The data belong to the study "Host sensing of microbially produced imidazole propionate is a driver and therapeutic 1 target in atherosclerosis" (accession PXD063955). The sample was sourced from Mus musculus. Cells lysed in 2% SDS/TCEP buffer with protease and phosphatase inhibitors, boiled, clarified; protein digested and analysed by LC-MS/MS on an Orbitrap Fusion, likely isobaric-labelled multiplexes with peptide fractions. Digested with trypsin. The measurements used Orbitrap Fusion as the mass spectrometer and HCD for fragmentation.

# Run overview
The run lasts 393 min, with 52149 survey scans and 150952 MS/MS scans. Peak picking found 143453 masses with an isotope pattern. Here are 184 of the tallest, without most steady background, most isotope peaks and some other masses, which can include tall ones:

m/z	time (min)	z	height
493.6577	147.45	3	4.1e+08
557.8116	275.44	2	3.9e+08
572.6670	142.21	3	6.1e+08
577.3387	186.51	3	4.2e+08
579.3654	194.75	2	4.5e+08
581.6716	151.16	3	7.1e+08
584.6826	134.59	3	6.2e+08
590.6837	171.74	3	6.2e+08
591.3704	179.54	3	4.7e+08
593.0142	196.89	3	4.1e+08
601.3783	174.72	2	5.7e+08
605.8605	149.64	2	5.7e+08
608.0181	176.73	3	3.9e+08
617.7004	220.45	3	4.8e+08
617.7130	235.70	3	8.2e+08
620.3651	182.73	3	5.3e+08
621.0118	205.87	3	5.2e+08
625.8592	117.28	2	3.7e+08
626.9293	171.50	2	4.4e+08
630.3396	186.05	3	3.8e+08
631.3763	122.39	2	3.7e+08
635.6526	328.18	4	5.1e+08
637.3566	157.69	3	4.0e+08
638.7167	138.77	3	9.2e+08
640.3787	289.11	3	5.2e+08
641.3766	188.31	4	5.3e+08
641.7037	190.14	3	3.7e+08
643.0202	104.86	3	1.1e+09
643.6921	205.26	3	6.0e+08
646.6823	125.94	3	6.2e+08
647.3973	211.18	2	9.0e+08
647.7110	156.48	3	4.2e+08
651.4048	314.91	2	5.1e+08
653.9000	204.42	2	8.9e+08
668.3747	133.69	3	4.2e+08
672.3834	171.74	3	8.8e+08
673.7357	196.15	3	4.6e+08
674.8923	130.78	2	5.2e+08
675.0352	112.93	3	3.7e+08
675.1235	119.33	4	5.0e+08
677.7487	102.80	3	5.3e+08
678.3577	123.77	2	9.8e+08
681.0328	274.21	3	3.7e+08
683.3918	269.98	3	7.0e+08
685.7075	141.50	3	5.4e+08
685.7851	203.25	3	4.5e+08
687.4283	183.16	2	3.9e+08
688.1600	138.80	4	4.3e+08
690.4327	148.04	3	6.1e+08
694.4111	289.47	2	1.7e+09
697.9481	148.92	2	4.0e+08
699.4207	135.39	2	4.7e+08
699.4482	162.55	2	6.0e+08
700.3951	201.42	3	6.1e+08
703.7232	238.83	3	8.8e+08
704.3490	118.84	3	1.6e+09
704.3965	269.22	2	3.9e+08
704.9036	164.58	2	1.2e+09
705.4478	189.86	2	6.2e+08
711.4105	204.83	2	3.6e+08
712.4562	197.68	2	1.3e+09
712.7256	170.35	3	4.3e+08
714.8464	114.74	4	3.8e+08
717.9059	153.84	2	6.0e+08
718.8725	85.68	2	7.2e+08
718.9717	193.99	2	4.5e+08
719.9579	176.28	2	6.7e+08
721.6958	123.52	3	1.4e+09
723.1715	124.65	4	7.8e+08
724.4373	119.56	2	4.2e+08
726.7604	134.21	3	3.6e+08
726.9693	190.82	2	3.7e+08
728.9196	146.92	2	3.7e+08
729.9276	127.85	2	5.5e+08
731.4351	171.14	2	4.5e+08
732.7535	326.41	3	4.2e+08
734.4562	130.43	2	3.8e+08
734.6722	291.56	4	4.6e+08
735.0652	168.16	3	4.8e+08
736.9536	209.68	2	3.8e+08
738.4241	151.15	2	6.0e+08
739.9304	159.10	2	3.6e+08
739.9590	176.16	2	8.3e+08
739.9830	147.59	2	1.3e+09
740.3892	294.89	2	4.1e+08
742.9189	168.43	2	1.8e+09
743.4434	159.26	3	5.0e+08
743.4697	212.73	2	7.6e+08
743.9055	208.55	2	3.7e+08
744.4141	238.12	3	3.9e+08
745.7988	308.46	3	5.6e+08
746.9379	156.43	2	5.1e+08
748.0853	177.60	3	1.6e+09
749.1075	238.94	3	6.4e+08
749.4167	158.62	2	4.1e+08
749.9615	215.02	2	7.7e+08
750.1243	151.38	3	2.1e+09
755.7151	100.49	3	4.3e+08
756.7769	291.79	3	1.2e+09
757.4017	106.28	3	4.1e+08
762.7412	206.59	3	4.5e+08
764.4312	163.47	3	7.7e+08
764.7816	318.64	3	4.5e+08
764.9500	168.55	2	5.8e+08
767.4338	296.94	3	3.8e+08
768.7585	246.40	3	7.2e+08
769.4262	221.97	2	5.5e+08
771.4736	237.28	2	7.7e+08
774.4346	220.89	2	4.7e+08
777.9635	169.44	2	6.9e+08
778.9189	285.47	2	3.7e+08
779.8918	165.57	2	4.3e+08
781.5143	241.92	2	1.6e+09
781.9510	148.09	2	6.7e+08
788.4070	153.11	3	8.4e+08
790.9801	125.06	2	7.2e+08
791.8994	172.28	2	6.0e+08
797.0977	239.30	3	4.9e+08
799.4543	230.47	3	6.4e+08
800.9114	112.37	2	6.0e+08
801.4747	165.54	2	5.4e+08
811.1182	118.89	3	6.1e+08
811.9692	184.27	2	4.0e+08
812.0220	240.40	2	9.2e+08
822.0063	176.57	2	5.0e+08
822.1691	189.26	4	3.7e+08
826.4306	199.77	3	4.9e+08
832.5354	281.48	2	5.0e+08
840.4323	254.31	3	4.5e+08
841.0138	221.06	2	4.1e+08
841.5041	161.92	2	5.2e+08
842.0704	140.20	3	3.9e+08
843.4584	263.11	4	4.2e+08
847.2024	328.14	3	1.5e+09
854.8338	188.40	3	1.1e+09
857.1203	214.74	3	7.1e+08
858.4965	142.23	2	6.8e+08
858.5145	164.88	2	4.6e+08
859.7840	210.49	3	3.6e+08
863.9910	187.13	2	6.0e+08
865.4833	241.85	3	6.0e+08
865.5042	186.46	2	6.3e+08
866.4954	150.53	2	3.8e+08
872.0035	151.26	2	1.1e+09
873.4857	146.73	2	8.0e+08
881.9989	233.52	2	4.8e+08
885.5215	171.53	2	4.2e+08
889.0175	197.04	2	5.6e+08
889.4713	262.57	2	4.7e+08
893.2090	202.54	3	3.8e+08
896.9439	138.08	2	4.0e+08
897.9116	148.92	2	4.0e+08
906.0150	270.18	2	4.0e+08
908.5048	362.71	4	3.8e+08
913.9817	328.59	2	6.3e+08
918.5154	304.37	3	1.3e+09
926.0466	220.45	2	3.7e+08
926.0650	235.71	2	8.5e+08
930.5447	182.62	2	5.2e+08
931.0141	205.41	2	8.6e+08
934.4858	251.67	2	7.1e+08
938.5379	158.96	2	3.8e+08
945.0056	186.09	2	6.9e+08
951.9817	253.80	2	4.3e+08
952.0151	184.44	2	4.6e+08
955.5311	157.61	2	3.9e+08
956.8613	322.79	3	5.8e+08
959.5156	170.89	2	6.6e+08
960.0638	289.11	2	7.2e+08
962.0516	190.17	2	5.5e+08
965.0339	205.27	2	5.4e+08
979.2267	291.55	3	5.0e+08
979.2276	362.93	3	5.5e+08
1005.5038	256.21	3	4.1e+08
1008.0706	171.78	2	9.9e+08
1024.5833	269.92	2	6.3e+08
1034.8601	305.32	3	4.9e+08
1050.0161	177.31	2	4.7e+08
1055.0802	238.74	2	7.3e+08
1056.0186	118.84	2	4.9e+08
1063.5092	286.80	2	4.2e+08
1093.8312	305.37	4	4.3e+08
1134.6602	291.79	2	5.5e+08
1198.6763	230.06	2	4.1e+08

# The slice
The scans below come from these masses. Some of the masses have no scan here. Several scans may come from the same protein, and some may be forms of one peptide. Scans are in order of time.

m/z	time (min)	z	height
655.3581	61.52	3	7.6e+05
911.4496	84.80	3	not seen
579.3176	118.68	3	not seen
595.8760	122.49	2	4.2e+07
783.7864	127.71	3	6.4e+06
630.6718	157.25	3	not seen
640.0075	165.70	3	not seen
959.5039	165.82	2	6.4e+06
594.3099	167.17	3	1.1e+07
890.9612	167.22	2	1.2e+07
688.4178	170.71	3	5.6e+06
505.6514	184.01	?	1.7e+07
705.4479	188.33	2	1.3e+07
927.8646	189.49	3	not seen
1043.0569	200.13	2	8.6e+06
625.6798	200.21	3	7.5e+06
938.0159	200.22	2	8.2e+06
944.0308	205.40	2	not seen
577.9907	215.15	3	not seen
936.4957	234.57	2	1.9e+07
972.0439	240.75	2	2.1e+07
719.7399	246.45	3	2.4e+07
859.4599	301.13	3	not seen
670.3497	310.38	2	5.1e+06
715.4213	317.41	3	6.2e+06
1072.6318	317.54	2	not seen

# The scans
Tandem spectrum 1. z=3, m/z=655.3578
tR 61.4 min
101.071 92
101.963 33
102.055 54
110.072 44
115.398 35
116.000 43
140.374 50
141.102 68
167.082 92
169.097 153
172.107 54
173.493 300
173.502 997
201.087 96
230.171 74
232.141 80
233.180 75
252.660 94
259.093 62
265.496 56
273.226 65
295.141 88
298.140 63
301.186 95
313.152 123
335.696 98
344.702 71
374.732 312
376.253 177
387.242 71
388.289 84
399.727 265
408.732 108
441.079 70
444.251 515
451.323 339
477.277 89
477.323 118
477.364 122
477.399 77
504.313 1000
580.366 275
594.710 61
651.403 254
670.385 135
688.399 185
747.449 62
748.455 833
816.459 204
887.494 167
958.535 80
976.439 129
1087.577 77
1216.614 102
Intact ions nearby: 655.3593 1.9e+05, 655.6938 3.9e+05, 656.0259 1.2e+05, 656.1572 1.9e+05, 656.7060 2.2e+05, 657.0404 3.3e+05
Best candidate: [TMTpro]-AQPSQAAEEPAEK[TMTpro]
How sure: 99%
Lower-ranked matches: n/a
Protein: Proteasome subunit alpha type-1 (Psma1, Q9R1P4)
Peak annotations:
y_1: 451.32
y_2: 580.37
y_3: 651.40
y_4: 748.46
y_4++: 374.73
b_1: 376.25
b_2: 504.31
b_4: 688.40
b_5: 816.46
b_6: 887.49
b_7: 958.54
b_8: 1087.58
b_9: 1216.61
b_4-H2O: 670.39
int PA-CO: 141.10
int PA: 169.10
int AE: 201.09
int EE: 259.09
int QPS-H2O: 295.14
int EPA: 298.14
int QPS: 313.15
immonium Q: 101.07
immonium E: 102.06

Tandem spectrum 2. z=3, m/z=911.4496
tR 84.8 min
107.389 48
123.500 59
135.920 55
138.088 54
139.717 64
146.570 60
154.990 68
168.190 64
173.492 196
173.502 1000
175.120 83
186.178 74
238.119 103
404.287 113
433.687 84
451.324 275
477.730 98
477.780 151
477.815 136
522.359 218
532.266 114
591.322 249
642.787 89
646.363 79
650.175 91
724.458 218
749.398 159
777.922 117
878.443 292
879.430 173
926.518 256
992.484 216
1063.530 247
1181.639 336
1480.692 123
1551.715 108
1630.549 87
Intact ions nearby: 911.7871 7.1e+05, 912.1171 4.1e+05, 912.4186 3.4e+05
Best candidate: [TMTpro]-VTDEENASSGADAPSASDTTAK[TMTpro]
How sure: 99%
Lower-ranked matches: n/a
Protein: E3 SUMO-protein ligase RanBP2 (Ranbp2, Q9ERU9)
Peak annotations:
y_1: 451.32
y_2: 522.36
y_4: 724.46
y_6: 926.52
y_9: 1181.64
y_9++: 591.32
b_1: 404.29
b_4: 749.40
b_5: 878.44
b_6: 992.48
b_7: 1063.53
b_12: 1480.69
b_13: 1551.72

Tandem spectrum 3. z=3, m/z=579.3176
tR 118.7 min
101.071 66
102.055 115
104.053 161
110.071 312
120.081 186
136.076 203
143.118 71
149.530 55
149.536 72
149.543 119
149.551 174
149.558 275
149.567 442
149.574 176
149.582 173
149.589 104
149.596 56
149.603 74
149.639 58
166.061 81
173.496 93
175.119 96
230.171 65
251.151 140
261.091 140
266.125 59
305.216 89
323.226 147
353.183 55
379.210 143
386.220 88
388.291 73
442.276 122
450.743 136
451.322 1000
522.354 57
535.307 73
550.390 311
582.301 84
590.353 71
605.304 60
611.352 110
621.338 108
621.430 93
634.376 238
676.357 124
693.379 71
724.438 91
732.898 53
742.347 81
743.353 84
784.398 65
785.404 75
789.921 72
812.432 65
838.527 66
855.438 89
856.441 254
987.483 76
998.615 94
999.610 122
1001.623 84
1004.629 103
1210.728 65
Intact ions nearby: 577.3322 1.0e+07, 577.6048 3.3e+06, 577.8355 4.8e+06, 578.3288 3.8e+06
Best candidate: IHQIEYAMEAVK[TMTpro]
How sure: 99%
Lower-ranked matches: n/a
Protein: Proteasome subunit alpha type-1 (Psma1, Q9R1P4)
Peak annotations:
y_1: 451.32
y_2: 550.39
y_3: 621.43
b_2: 251.15
b_3: 379.21
b_5: 621.34
b_6: 784.40
b_7: 855.44
immonium Q: 101.07
immonium E: 102.06
immonium M: 104.05
immonium H: 110.07
immonium Y: 136.08
intact tag: 305.22

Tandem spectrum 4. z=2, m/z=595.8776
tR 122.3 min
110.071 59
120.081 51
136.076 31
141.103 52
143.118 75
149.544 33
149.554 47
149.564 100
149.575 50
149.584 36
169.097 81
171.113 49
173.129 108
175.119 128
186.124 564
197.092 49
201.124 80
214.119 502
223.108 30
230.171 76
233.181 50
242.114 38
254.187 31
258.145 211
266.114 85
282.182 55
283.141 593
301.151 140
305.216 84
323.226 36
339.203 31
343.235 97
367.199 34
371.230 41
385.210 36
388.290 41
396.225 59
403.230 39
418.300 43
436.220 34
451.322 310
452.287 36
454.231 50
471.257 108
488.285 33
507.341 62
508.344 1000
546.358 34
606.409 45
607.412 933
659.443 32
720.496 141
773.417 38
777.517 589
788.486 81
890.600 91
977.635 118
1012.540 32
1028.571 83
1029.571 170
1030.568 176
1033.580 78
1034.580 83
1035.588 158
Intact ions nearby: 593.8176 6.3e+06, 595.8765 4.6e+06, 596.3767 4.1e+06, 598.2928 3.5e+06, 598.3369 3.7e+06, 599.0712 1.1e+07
Best candidate: NVSIGIVGK[TMTpro]
How sure: 99%
Lower-ranked matches: n/a
Protein: Proteasome subunit alpha type-1 (Psma1, Q9R1P4)
Peak annotations:
y_1: 451.32
y_2: 508.34
y_3: 607.41
y_4: 720.50
y_5: 777.52
y_6: 890.60
y_7: 977.64
b_2: 214.12
b_3: 301.15
b_5: 471.26
b_2-NH3: 197.09
b_3-H2O: 283.14
b_4-H2O: 396.23
b_5-NH3: 454.23
a_2: 186.12
int IG-CO: 143.12
int IG: 171.11
int SI-CO: 173.13
int SI: 201.12
int SIG: 258.15
int SIGI: 371.23
intact tag: 305.22

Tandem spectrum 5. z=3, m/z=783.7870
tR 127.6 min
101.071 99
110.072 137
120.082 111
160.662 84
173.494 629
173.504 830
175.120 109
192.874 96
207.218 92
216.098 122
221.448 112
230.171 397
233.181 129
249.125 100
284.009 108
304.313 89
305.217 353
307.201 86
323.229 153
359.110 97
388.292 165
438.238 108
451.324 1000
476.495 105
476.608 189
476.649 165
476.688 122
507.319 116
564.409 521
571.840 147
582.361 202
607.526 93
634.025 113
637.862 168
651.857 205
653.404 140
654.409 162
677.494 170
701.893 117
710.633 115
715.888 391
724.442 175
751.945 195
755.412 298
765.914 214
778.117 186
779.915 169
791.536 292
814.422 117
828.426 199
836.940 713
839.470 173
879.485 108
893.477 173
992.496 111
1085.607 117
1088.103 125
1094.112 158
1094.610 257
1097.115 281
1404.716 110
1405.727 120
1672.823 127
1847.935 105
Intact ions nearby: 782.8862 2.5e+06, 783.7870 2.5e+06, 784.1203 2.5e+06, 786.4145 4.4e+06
Best candidate: [TMTpro]-K[TMTpro]FEEC[Carbamidomethyl]QQNIIK[TMTpro]
How sure: 99%
Lower-ranked matches: n/a
Protein: E3 SUMO-protein ligase RanBP2 (Ranbp2, Q9ERU9)
Peak annotations:
y_1: 451.32
y_2: 564.41
y_3: 677.49
y_4: 791.54
b_3++: 507.32
b_4++: 571.84
b_5++: 651.86
b_6++: 715.89
b_7++: 779.92
b_8++: 836.94
b_9++: 893.48
b_8-NH3++: 828.43
parent-NH3+++: 778.12
immonium Q: 101.07
immonium F: 120.08
intact tag: 305.22

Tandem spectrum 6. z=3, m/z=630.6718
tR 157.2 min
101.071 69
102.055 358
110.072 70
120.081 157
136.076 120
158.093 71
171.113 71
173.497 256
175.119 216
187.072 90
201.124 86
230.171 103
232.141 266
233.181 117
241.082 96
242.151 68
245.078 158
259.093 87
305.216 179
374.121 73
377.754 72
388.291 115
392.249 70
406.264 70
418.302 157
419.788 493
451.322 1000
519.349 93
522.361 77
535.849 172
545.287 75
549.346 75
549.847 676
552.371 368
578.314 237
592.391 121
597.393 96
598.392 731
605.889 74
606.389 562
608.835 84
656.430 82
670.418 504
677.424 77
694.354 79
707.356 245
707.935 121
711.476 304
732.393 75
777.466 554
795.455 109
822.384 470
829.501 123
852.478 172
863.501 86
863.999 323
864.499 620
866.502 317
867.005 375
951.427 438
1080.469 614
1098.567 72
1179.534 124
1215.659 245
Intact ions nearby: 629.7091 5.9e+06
Best candidate: [TMTpro]-SGEEDEEVLFK[TMTpro]
How sure: 99%
Lower-ranked matches: n/a
Protein: E3 SUMO-protein ligase RanBP2 (Ranbp2, Q9ERU9)
Peak annotations:
y_1: 451.32
y_2: 598.39
y_3: 711.48
b_1: 392.25
b_3: 578.31
b_4: 707.36
b_5: 822.38
b_6: 951.43
b_7: 1080.47
b_8: 1179.53
int EED: 374.12
immonium E: 102.06
immonium F: 120.08
intact tag: 305.22

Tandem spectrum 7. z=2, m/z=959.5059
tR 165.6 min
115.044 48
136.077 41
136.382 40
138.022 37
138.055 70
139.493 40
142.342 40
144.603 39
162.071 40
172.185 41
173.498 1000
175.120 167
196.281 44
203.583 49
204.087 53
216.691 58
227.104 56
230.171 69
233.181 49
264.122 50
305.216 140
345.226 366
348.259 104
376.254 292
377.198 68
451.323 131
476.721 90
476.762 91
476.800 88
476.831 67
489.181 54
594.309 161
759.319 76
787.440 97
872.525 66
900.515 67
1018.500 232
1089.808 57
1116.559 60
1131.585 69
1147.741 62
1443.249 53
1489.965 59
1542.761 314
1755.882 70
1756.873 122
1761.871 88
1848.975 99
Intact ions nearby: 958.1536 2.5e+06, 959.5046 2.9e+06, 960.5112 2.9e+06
Best candidate: [TMTpro]-APEGQLPAFNEDGLR
How sure: 90%
Lower-ranked matches: n/a
Protein: DNA replication complex GINS protein PSF1 (Gins1, Q9CZ15)
Peak annotations:
y_1: 175.12
y_3: 345.23
y_9: 1018.50
y_10: 1131.59
y_14: 1542.76
b_1: 376.25
b_6: 900.52
a_1: 348.26
a_6: 872.53
intact tag: 305.22

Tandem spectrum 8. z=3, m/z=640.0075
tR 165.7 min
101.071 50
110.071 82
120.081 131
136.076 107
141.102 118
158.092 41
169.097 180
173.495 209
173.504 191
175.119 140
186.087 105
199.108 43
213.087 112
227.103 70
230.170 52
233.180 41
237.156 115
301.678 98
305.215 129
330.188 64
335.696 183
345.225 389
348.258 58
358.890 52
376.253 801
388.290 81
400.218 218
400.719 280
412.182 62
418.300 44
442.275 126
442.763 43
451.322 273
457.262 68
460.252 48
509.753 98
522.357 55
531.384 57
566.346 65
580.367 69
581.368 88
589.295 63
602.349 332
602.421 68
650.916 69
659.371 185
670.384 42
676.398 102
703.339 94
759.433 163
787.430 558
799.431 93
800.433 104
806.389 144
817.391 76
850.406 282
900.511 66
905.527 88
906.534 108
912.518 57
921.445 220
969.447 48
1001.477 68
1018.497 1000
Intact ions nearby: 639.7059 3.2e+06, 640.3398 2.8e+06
Same neutral mass as scan 7, in a different charge state and at about the same time. Shared peaks include that scan's b_1, b_6, y_1, y_3 and y_9.
Best candidate: [TMTpro]-APEGQLPAFNEDGLR
How sure: 99%
Lower-ranked matches: n/a
Protein: DNA replication complex GINS protein PSF1 (Gins1, Q9CZ15)
Peak annotations:
y_1: 175.12
y_3: 345.23
y_4: 460.25
y_5: 589.30
y_6: 703.34
y_7: 850.41
y_8: 921.45
y_9: 1018.50
y_9++: 509.75
b_1: 376.25
b_3: 602.35
b_4: 659.37
b_5: 787.43
b_6: 900.51
y_1-NH3: 158.09
y_9-NH3: 1001.48
a_1: 348.26
a_5: 759.43
int PA-CO: 141.10
int PA: 169.10
int GQ: 186.09
int PE-CO: 199.11
int PE: 227.10
int PEGQ: 412.18
immonium Q: 101.07
immonium F: 120.08
intact tag: 305.22
Probable second peptide in the scan: [TMTpro]-HIDEIVPDIEK[TMTpro] (3+), giving y_1 451.32, y_2 580.37, b_3 670.38, b_4 799.43, y_5 905.53, b_5 912.52

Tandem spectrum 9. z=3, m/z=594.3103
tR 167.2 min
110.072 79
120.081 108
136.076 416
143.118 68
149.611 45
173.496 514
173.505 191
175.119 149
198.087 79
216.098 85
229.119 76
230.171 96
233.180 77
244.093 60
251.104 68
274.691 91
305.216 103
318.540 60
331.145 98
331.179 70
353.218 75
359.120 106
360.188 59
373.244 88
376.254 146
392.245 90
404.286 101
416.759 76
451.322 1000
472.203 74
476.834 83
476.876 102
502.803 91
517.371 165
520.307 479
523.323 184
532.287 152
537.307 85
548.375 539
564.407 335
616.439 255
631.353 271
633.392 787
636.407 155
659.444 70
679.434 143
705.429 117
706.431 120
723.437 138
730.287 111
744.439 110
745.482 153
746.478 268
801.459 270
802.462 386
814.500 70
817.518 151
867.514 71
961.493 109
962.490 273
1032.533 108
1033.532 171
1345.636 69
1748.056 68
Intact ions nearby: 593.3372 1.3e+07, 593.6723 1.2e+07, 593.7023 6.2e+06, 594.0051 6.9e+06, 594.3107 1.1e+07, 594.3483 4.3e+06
Best candidate: NEDLEEIASTDLK[TMTpro]
How sure: 99%
Lower-ranked matches: n/a
Protein: Immunoglobulin-binding protein 1 (Igbp1, Q61249)
Peak annotations:
y_1: 451.32
y_2: 564.41
y_3: 679.43
y_5: 867.51
b_2: 244.09
b_3: 359.12
b_4: 472.20
b_6: 730.29
a_2: 216.10
intact tag: 305.22

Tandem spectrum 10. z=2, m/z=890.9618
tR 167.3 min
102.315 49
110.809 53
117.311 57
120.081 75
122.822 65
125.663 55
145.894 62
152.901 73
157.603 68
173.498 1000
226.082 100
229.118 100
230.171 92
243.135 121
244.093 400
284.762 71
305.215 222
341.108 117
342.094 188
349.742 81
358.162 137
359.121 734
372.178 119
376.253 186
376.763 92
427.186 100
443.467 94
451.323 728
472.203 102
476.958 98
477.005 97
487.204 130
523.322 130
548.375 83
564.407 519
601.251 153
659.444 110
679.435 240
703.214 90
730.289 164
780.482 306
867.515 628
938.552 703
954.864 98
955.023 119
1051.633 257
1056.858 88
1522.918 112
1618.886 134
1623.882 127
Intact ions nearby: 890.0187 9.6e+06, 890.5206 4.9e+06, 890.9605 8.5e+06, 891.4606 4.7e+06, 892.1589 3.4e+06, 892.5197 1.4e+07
The same neutral mass as scan 9, at another charge and at about the same time. Recurring here: that scan's b_2, b_3, b_4, b_6, y_1, y_2, y_3 and y_5.
Best candidate: NEDLEEIASTDLK[TMTpro]
How sure: 99%
Lower-ranked matches: n/a
Protein: Immunoglobulin-binding protein 1 (Igbp1, Q61249)
Peak annotations:
y_1: 451.32
y_2: 564.41
y_3: 679.44
y_4: 780.48
y_5: 867.52
y_6: 938.55
y_7: 1051.63
b_2: 244.09
b_3: 359.12
b_4: 472.20
b_5: 601.25
b_6: 730.29
b_2-H2O: 226.08
b_3-H2O: 341.11
b_3-NH3: 342.09
int DL: 229.12
int LE: 243.14
int EDL: 358.16
int LEE: 372.18
int EDLE: 487.20
intact tag: 305.22

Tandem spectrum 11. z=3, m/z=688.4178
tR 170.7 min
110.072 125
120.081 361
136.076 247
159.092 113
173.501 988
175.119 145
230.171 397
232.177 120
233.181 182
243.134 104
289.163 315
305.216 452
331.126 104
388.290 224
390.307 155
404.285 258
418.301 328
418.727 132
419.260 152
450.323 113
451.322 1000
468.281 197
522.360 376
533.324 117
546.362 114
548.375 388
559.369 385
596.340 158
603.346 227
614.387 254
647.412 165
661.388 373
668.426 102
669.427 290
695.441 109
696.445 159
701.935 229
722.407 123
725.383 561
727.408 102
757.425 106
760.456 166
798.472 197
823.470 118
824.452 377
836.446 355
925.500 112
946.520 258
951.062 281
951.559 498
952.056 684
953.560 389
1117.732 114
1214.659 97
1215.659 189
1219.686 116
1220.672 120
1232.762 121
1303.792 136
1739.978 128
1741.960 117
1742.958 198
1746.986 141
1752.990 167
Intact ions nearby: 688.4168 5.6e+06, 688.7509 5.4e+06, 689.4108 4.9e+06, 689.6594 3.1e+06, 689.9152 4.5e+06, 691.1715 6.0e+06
Best candidate: [TMTpro]-LQDVADSFK[TMTpro]K[TMTpro]
How sure: 99%
Lower-ranked matches: n/a
Protein: E3 SUMO-protein ligase RanBP2 (Ranbp2, Q9ERU9)
Peak annotations:
y_1: 451.32
y_4: 1117.73
y_4++: 559.37
y_5: 1232.76
y_6: 1303.79
y_7++: 701.94
b_1: 418.30
b_2: 546.36
b_3: 661.39
b_4: 760.46
b_6: 946.52
a_1: 390.31
immonium F: 120.08
intact tag: 305.22

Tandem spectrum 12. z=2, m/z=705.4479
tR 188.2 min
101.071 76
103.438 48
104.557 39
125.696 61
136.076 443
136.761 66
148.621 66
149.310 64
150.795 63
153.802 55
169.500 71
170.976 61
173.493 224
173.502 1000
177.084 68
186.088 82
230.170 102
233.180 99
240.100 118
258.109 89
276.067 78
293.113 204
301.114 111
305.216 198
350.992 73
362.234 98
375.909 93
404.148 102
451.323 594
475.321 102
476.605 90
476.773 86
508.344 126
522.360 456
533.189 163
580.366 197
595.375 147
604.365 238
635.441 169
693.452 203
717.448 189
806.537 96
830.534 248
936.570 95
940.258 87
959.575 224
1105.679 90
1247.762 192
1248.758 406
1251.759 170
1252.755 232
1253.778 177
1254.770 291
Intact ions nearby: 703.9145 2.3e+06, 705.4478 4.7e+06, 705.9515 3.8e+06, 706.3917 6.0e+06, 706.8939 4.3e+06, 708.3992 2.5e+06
Best candidate: [TMTpro]-GLELLEK[TMTpro]
How sure: 95%
Lower-ranked matches: n/a
Protein: Immunoglobulin-binding protein 1 (Igbp1, Q61249)
Peak annotations:
y_1: 451.32
y_2: 580.37
y_3: 693.45
y_4: 806.54
b_1: 362.23
b_2: 475.32
b_3: 604.37
b_4: 717.45
b_5: 830.53
b_6: 959.58
intact tag: 305.22

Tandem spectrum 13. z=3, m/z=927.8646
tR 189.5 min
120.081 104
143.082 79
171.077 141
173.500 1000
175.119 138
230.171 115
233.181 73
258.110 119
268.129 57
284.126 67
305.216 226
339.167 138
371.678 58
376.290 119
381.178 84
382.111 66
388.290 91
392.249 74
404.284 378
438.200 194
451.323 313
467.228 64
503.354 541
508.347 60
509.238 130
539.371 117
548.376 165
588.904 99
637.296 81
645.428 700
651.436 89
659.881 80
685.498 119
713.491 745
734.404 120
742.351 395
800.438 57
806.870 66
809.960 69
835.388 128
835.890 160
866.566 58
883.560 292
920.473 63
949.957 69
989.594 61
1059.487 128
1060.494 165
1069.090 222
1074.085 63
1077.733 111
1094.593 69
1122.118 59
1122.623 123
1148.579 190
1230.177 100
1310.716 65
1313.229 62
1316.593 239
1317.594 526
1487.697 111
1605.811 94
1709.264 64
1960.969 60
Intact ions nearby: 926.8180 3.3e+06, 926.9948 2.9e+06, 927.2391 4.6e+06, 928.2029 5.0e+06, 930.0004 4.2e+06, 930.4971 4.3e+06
Best candidate: [TMTpro]-SLGGDEGLDITQDVK[TMTpro]PPK[TMTpro]
How sure: 99%
Lower-ranked matches: n/a
Protein: DNA replication complex GINS protein PSF1 (Gins1, Q9CZ15)
Peak annotations:
y_1: 451.32
y_2: 548.38
y_3: 645.43
y_4: 1077.73
y_4++: 539.37
y_5++: 588.90
b_1: 392.25
b_5: 734.40
b_7: 920.47
b_9: 1148.58
b_13: 1605.81
b_15++: 1069.09
intact tag: 305.22

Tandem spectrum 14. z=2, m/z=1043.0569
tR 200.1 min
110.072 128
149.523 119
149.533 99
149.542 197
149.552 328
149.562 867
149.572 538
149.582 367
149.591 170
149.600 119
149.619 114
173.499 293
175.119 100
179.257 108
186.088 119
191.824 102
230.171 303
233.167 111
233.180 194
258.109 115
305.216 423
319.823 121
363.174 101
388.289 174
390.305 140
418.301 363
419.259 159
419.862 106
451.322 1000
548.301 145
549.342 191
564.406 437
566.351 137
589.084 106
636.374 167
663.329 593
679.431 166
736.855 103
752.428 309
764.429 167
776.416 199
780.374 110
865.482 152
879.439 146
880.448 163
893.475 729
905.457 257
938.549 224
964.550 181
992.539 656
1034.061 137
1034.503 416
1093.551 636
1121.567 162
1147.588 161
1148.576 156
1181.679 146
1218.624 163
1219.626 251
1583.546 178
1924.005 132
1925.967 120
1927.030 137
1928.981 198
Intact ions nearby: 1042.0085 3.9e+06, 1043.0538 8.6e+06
Compared with scan 9, this peptide measures about 304.19 Da heavier. Shared peaks include that scan's y_1, y_2 and y_3.
Best candidate: [TMTpro]-NEDLEEIASTDLK[TMTpro]
How sure: 90%
Lower-ranked matches: n/a
Protein: Immunoglobulin-binding protein 1 (Igbp1, Q61249)
Peak annotations:
y_1: 451.32
y_2: 564.41
y_3: 679.43
y_6: 938.55
b_1: 419.26
b_2: 548.30
b_3: 663.33
b_4: 776.42
b_5: 905.46
b_6: 1034.50
b_7: 1147.59
b_8: 1218.62
parent-H2O++: 1034.06
intact tag: 305.22

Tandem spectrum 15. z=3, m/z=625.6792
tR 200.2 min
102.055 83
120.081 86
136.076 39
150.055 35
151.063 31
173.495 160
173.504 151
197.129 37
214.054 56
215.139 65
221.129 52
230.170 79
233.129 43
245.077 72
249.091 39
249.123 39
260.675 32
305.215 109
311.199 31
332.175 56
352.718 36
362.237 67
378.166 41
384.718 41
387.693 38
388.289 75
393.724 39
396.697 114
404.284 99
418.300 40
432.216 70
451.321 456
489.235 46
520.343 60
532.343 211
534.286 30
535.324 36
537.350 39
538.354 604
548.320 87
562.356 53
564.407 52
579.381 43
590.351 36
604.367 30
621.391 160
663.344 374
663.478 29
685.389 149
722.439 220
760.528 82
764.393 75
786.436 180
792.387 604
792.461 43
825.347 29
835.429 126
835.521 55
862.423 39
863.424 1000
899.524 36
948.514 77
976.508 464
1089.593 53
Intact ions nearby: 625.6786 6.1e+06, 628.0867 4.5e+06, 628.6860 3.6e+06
Best candidate: [TMTpro]-GWDEALLTM[Oxidation]SK[TMTpro]
How sure: 99%
Lower-ranked matches: n/a
Protein: Peptidyl-prolyl cis-trans isomerase FKBP3 (Fkbp3, Q62446)
Peak annotations:
y_1: 451.32
y_2: 538.35
y_3: 685.39
y_4: 786.44
y_4++: 393.72
y_5: 899.52
b_1: 362.24
b_2: 548.32
b_3: 663.34
b_4: 792.39
b_5: 863.42
b_6: 976.51
b_7: 1089.59
y_2-H2O: 520.34
y_2-H2O++: 260.68
y_3-CH4SO: 621.39
y_4-CH4SO: 722.44
y_4-H2O++: 384.72
y_5-CH4SO: 835.52
a_4: 764.39
a_5: 835.43
a_6: 948.51
int LT-H2O: 197.13
int LT: 215.14
int DE: 245.08
int TM[Oxidation]: 249.09
immonium E: 102.06
intact tag: 305.22

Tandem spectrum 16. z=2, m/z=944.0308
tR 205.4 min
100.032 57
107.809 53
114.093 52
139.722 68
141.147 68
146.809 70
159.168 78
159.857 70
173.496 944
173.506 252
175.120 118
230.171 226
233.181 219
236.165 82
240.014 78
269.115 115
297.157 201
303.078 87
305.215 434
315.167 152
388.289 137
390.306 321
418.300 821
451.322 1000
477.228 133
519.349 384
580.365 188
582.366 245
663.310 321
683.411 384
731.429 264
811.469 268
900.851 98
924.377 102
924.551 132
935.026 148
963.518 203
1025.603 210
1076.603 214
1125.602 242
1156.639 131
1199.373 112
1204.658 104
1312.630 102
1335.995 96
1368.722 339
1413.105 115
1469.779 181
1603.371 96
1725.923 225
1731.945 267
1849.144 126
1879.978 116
Best candidate: [TMTpro]-ITPDMTLQTMK[TMTpro]
How sure: 99%
Lower-ranked matches: n/a
Protein: E3 SUMO-protein ligase RanBP2 (Ranbp2, Q9ERU9)
Peak annotations:
y_1: 451.32
y_2: 582.37
y_3: 683.41
y_4: 811.47
y_5: 924.55
y_6: 1025.60
y_7: 1156.64
y_9: 1368.72
y_10: 1469.78
b_1: 418.30
b_2: 519.35
b_4: 731.43
b_6: 963.52
b_7: 1076.60
b_8: 1204.66
a_1: 390.31
parent-H2O++: 935.03
intact tag: 305.22

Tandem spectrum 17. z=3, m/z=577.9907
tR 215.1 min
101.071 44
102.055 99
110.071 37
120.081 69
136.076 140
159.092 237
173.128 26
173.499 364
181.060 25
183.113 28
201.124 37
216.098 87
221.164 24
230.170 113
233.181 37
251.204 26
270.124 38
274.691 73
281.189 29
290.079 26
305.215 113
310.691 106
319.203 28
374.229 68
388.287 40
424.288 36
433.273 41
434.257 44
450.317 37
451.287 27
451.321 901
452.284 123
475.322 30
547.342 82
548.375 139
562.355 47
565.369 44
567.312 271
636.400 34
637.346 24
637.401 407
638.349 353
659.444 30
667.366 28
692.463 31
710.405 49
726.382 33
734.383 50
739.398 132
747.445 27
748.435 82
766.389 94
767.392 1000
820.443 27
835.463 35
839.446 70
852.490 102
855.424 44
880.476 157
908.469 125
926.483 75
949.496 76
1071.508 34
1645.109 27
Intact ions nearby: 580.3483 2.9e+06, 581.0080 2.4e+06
Best candidate: [TMTpro]-FDAEISQWK[TMTpro]
How sure: 99%
Lower-ranked matches: n/a
Protein: E3 SUMO-protein ligase RanBP2 (Ranbp2, Q9ERU9)
Peak annotations:
y_1: 451.32
y_2: 637.40
y_2++: 319.20
y_4: 852.49
b_1: 452.28
b_2: 567.31
b_3: 638.35
b_4: 767.39
b_5: 880.48
y_2-NH3++: 310.69
y_3-H2O: 747.45
y_3-NH3: 748.44
y_4-NH3: 835.46
b_6-H2O: 949.50
a_1: 424.29
a_4: 739.40
int IS-CO: 173.13
int IS-H2O: 183.11
int IS: 201.12
int SQ: 216.10
immonium Q: 101.07
immonium E: 102.06
immonium F: 120.08
immonium W: 159.09
intact tag: 305.22

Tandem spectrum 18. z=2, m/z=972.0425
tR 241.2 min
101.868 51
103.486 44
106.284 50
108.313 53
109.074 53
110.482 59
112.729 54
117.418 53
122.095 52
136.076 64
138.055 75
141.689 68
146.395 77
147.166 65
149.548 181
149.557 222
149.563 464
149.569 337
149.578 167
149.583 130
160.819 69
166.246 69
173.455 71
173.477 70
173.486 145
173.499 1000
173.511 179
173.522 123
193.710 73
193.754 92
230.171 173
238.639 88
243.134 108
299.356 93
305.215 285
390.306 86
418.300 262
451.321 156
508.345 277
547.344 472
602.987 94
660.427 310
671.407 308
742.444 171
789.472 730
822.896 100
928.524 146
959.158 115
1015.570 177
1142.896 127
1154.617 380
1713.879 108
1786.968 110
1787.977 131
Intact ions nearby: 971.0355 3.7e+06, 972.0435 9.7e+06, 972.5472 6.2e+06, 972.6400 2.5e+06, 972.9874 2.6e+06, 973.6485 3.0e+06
Best candidate: [TMTpro]-LEIEPEWAYGK[TMTpro]
How sure: 99%
Lower-ranked matches: n/a
Protein: Peptidyl-prolyl cis-trans isomerase FKBP3 (Fkbp3, Q62446)
Peak annotations:
y_1: 451.32
y_2: 508.35
y_3: 671.41
y_4: 742.44
y_5: 928.52
y_7: 1154.62
b_1: 418.30
b_2: 547.34
b_3: 660.43
b_4: 789.47
b_6: 1015.57
a_1: 390.31
immonium Y: 136.08
intact tag: 305.22

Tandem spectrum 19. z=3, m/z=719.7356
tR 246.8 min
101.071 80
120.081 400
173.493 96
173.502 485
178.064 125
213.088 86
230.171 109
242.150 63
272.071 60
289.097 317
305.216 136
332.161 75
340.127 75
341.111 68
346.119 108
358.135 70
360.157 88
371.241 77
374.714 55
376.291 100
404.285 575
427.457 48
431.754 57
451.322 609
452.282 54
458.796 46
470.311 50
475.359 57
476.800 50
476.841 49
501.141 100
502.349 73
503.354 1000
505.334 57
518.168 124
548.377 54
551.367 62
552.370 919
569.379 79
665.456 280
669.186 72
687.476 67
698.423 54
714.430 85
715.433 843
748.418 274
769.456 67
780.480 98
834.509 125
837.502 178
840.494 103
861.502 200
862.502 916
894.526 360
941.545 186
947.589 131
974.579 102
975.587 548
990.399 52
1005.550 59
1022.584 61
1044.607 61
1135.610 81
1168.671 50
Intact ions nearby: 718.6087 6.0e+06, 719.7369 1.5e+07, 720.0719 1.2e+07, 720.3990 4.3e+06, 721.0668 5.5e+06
Best candidate: [TMTpro]-VVPDFIC[Carbamidomethyl]QGGDITK[TMTpro]
How sure: 99%
Lower-ranked matches: n/a
Protein: E3 SUMO-protein ligase RanBP2 (Ranbp2, Q9ERU9)
Peak annotations:
y_1: 451.32
y_2: 552.37
y_3: 665.46
y_4: 780.48
y_5: 837.50
y_6: 894.53
y_7: 1022.58
b_1: 404.29
b_2: 503.35
b_4: 715.43
b_5: 862.50
b_6: 975.59
b_7: 1135.61
y_7-NH3: 1005.55
a_1: 376.29
a_2: 475.36
a_5: 834.51
a_6: 947.59
int PD: 213.09
int C[Carbamidomethyl]Q: 289.10
int C[Carbamidomethyl]QG: 346.12
int QGGD: 358.14
int PDF: 360.16
immonium Q: 101.07
immonium F: 120.08
intact tag: 305.22
Probable second peptide in the scan: [TMTpro]-TVNELQNLTAAEVVVPR (3+), giving y_3 371.24, y_4 470.31, b_2 505.33, y_5 569.38, y_6 698.42, b_4 748.42, y_7 769.46, y_8 840.49, b_5 861.50, y_9 941.55, y_11 1168.67

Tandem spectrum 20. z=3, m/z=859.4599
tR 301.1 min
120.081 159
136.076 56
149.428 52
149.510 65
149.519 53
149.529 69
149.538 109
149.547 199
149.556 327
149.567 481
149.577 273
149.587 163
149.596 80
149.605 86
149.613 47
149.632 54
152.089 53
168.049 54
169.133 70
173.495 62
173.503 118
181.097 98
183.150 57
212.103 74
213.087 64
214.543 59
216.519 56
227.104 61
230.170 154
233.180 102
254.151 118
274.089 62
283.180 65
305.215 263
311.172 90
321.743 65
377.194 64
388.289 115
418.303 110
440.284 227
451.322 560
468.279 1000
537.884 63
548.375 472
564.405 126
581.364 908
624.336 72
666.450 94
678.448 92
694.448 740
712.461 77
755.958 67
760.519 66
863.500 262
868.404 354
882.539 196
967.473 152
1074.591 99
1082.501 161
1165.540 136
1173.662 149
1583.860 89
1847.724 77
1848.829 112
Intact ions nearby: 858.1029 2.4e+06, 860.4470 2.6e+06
Best candidate: no confident match

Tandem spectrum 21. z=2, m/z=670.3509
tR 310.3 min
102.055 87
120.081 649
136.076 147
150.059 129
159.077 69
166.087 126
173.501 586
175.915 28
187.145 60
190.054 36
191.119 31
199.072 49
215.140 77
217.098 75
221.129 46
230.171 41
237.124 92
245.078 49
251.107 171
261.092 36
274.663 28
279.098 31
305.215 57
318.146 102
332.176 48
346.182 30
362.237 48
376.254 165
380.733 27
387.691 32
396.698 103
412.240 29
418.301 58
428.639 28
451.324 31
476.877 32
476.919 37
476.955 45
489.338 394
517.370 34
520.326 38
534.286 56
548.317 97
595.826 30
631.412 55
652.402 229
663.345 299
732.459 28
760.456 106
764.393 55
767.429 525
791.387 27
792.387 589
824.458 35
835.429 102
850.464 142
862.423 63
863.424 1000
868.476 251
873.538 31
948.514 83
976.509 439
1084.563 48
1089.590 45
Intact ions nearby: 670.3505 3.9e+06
Against scan 15, this peptide measures about 535.33 Da lighter. Shared peaks include scan 15's b_1, b_2, b_3, b_4, b_5, b_6 and b_7. Moved by the same mass: that scan's y_3 to 150.06 (y_1 here), y_4 to 251.11 (y_2 here).
Best candidate: [TMTpro]-GWDEALLTM
How sure: 99%
Lower-ranked matches: n/a
Protein: Peptidyl-prolyl cis-trans isomerase FKBP3 (Fkbp3, Q62446)
Peak annotations:
y_1: 150.06
y_2: 251.11
b_1: 362.24
b_2: 548.32
b_3: 663.35
b_4: 792.39
b_5: 863.42
b_6: 976.51
b_7: 1089.59
y_3-H2O: 346.18
a_2: 520.33
a_4: 764.39
a_5: 835.43
a_6: 948.51
immonium E: 102.06
intact tag: 305.22

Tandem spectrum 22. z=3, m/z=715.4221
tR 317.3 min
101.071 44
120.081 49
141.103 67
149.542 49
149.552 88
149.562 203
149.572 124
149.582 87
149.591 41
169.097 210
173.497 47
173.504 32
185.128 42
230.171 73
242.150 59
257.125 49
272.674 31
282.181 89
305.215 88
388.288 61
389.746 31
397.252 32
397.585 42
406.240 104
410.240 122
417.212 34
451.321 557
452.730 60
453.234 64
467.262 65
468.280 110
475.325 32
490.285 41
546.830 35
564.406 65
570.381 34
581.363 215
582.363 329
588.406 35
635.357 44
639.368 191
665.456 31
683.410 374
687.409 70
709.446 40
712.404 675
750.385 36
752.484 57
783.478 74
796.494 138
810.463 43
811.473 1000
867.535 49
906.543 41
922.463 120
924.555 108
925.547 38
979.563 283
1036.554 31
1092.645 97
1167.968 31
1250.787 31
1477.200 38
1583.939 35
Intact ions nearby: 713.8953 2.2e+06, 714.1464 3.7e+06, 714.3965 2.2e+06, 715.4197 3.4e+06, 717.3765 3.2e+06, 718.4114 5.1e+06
Best candidate: [TMTpro]-YLMVPALQGALTMK[TMTpro]
How sure: 99%
Lower-ranked matches: n/a
Protein: Immunoglobulin-binding protein 1 (Igbp1, Q61249)
Peak annotations:
y_1: 451.32
y_2: 582.36
y_3: 683.41
y_4: 796.49
y_5: 867.54
y_6: 924.56
b_1: 468.28
b_2: 581.36
b_3: 712.40
b_4: 811.47
b_6: 979.56
b_7: 1092.65
y_4-H2O++: 389.75
y_6-H2O: 906.54
a_4: 783.48
int PA-CO: 141.10
int PA: 169.10
int AL: 185.13
int LQ: 242.15
int QGA: 257.13
int PAL: 282.18
int PALQ: 410.24
int PALQG: 467.26
immonium Q: 101.07
intact tag: 305.22

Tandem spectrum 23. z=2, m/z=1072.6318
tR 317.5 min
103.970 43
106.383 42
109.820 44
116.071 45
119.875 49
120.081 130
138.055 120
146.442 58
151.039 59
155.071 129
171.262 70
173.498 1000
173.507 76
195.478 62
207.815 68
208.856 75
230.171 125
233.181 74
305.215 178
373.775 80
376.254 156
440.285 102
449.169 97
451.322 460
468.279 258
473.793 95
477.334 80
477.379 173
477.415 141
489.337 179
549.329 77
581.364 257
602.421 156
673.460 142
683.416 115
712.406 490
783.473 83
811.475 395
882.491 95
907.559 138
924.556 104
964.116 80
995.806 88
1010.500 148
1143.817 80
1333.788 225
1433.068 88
The same neutral mass as scan 22, at another charge and at about the same time. Recurring here: that scan's b_1, b_2, b_3, b_4, y_1, y_3 and y_6.
Best candidate: [TMTpro]-YLMVPALQGALTMK[TMTpro]
How sure: 99%
Lower-ranked matches: n/a
Protein: Immunoglobulin-binding protein 1 (Igbp1, Q61249)
Peak annotations:
y_1: 451.32
y_3: 683.42
y_6: 924.56
y_10: 1333.79
b_1: 468.28
b_2: 581.36
b_3: 712.41
b_4: 811.48
a_1: 440.29
intact tag: 305.22

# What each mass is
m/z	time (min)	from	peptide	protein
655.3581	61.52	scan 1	[TMTpro]-AQPSQAAEEPAEK[TMTpro]	Psma1
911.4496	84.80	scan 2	[TMTpro]-VTDEENASSGADAPSASDTTAK[TMTpro]	Ranbp2
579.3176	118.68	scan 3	IHQIEYAMEAVK[TMTpro]	Psma1
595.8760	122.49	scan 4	NVSIGIVGK[TMTpro]	Psma1
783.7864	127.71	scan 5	[TMTpro]-K[TMTpro]FEEC[Carbamidomethyl]QQNIIK[TMTpro]	Ranbp2
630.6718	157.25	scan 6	[TMTpro]-SGEEDEEVLFK[TMTpro]	Ranbp2
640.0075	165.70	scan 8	[TMTpro]-APEGQLPAFNEDGLR	Gins1
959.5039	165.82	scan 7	[TMTpro]-APEGQLPAFNEDGLR	Gins1
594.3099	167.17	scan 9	NEDLEEIASTDLK[TMTpro]	Igbp1
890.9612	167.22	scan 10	NEDLEEIASTDLK[TMTpro]	Igbp1
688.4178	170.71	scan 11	[TMTpro]-LQDVADSFK[TMTpro]K[TMTpro]	Ranbp2
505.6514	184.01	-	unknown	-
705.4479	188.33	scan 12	[TMTpro]-GLELLEK[TMTpro]	Igbp1
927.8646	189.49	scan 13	[TMTpro]-SLGGDEGLDITQDVK[TMTpro]PPK[TMTpro]	Gins1
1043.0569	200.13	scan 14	[TMTpro]-NEDLEEIASTDLK[TMTpro]	Igbp1
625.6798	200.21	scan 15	[TMTpro]-GWDEALLTM[Oxidation]SK[TMTpro]	Fkbp3
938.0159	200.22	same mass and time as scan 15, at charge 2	[TMTpro]-GWDEALLTM[Oxidation]SK[TMTpro]	Fkbp3
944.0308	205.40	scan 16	[TMTpro]-ITPDMTLQTMK[TMTpro]	Ranbp2
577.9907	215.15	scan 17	[TMTpro]-FDAEISQWK[TMTpro]	Ranbp2
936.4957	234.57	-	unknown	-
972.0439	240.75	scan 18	[TMTpro]-LEIEPEWAYGK[TMTpro]	Fkbp3
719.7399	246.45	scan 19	[TMTpro]-VVPDFIC[Carbamidomethyl]QGGDITK[TMTpro]	Ranbp2
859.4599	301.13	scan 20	unknown	-
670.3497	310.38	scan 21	[TMTpro]-GWDEALLTM	Fkbp3
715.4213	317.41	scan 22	[TMTpro]-YLMVPALQGALTMK[TMTpro]	Igbp1
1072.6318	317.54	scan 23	[TMTpro]-YLMVPALQGALTMK[TMTpro]	Igbp1

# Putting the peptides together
- Scans 1, 3 and 4: 3 peptides of Proteasome subunit alpha type-1 (Psma1, Q9R1P4). These scans cover residues 19-30, 209-217 and 244-256 of its 263 residues.
- Scans 2, 5, 6, 11, 16, 17 and 19: 7 peptides of E3 SUMO-protein ligase RanBP2 (Ranbp2, Q9ERU9). These scans cover residues 1882-1890, 2028-2049, 2223-2233, 2262-2271, 2754-2764, 2865-2875 and 2945-2958 of its 3053 residues.
- Scans 7, 8 and 13: 2 peptides of DNA replication complex GINS protein PSF1 (Gins1, Q9CZ15). These scans cover residues 16-30 and 127-144 of its 196 residues.
- Scans 9, 10, 12, 14, 22 and 23: 3 peptides of Immunoglobulin-binding protein 1 (Igbp1, Q61249). These scans cover residues 46-52 and 66-92 of its 340 residues.
- Scans 15, 18 and 21: 3 peptides of Peptidyl-prolyl cis-trans isomerase FKBP3 (Fkbp3, Q62446). These scans cover residues 174-184 and 190-200 of its 224 residues.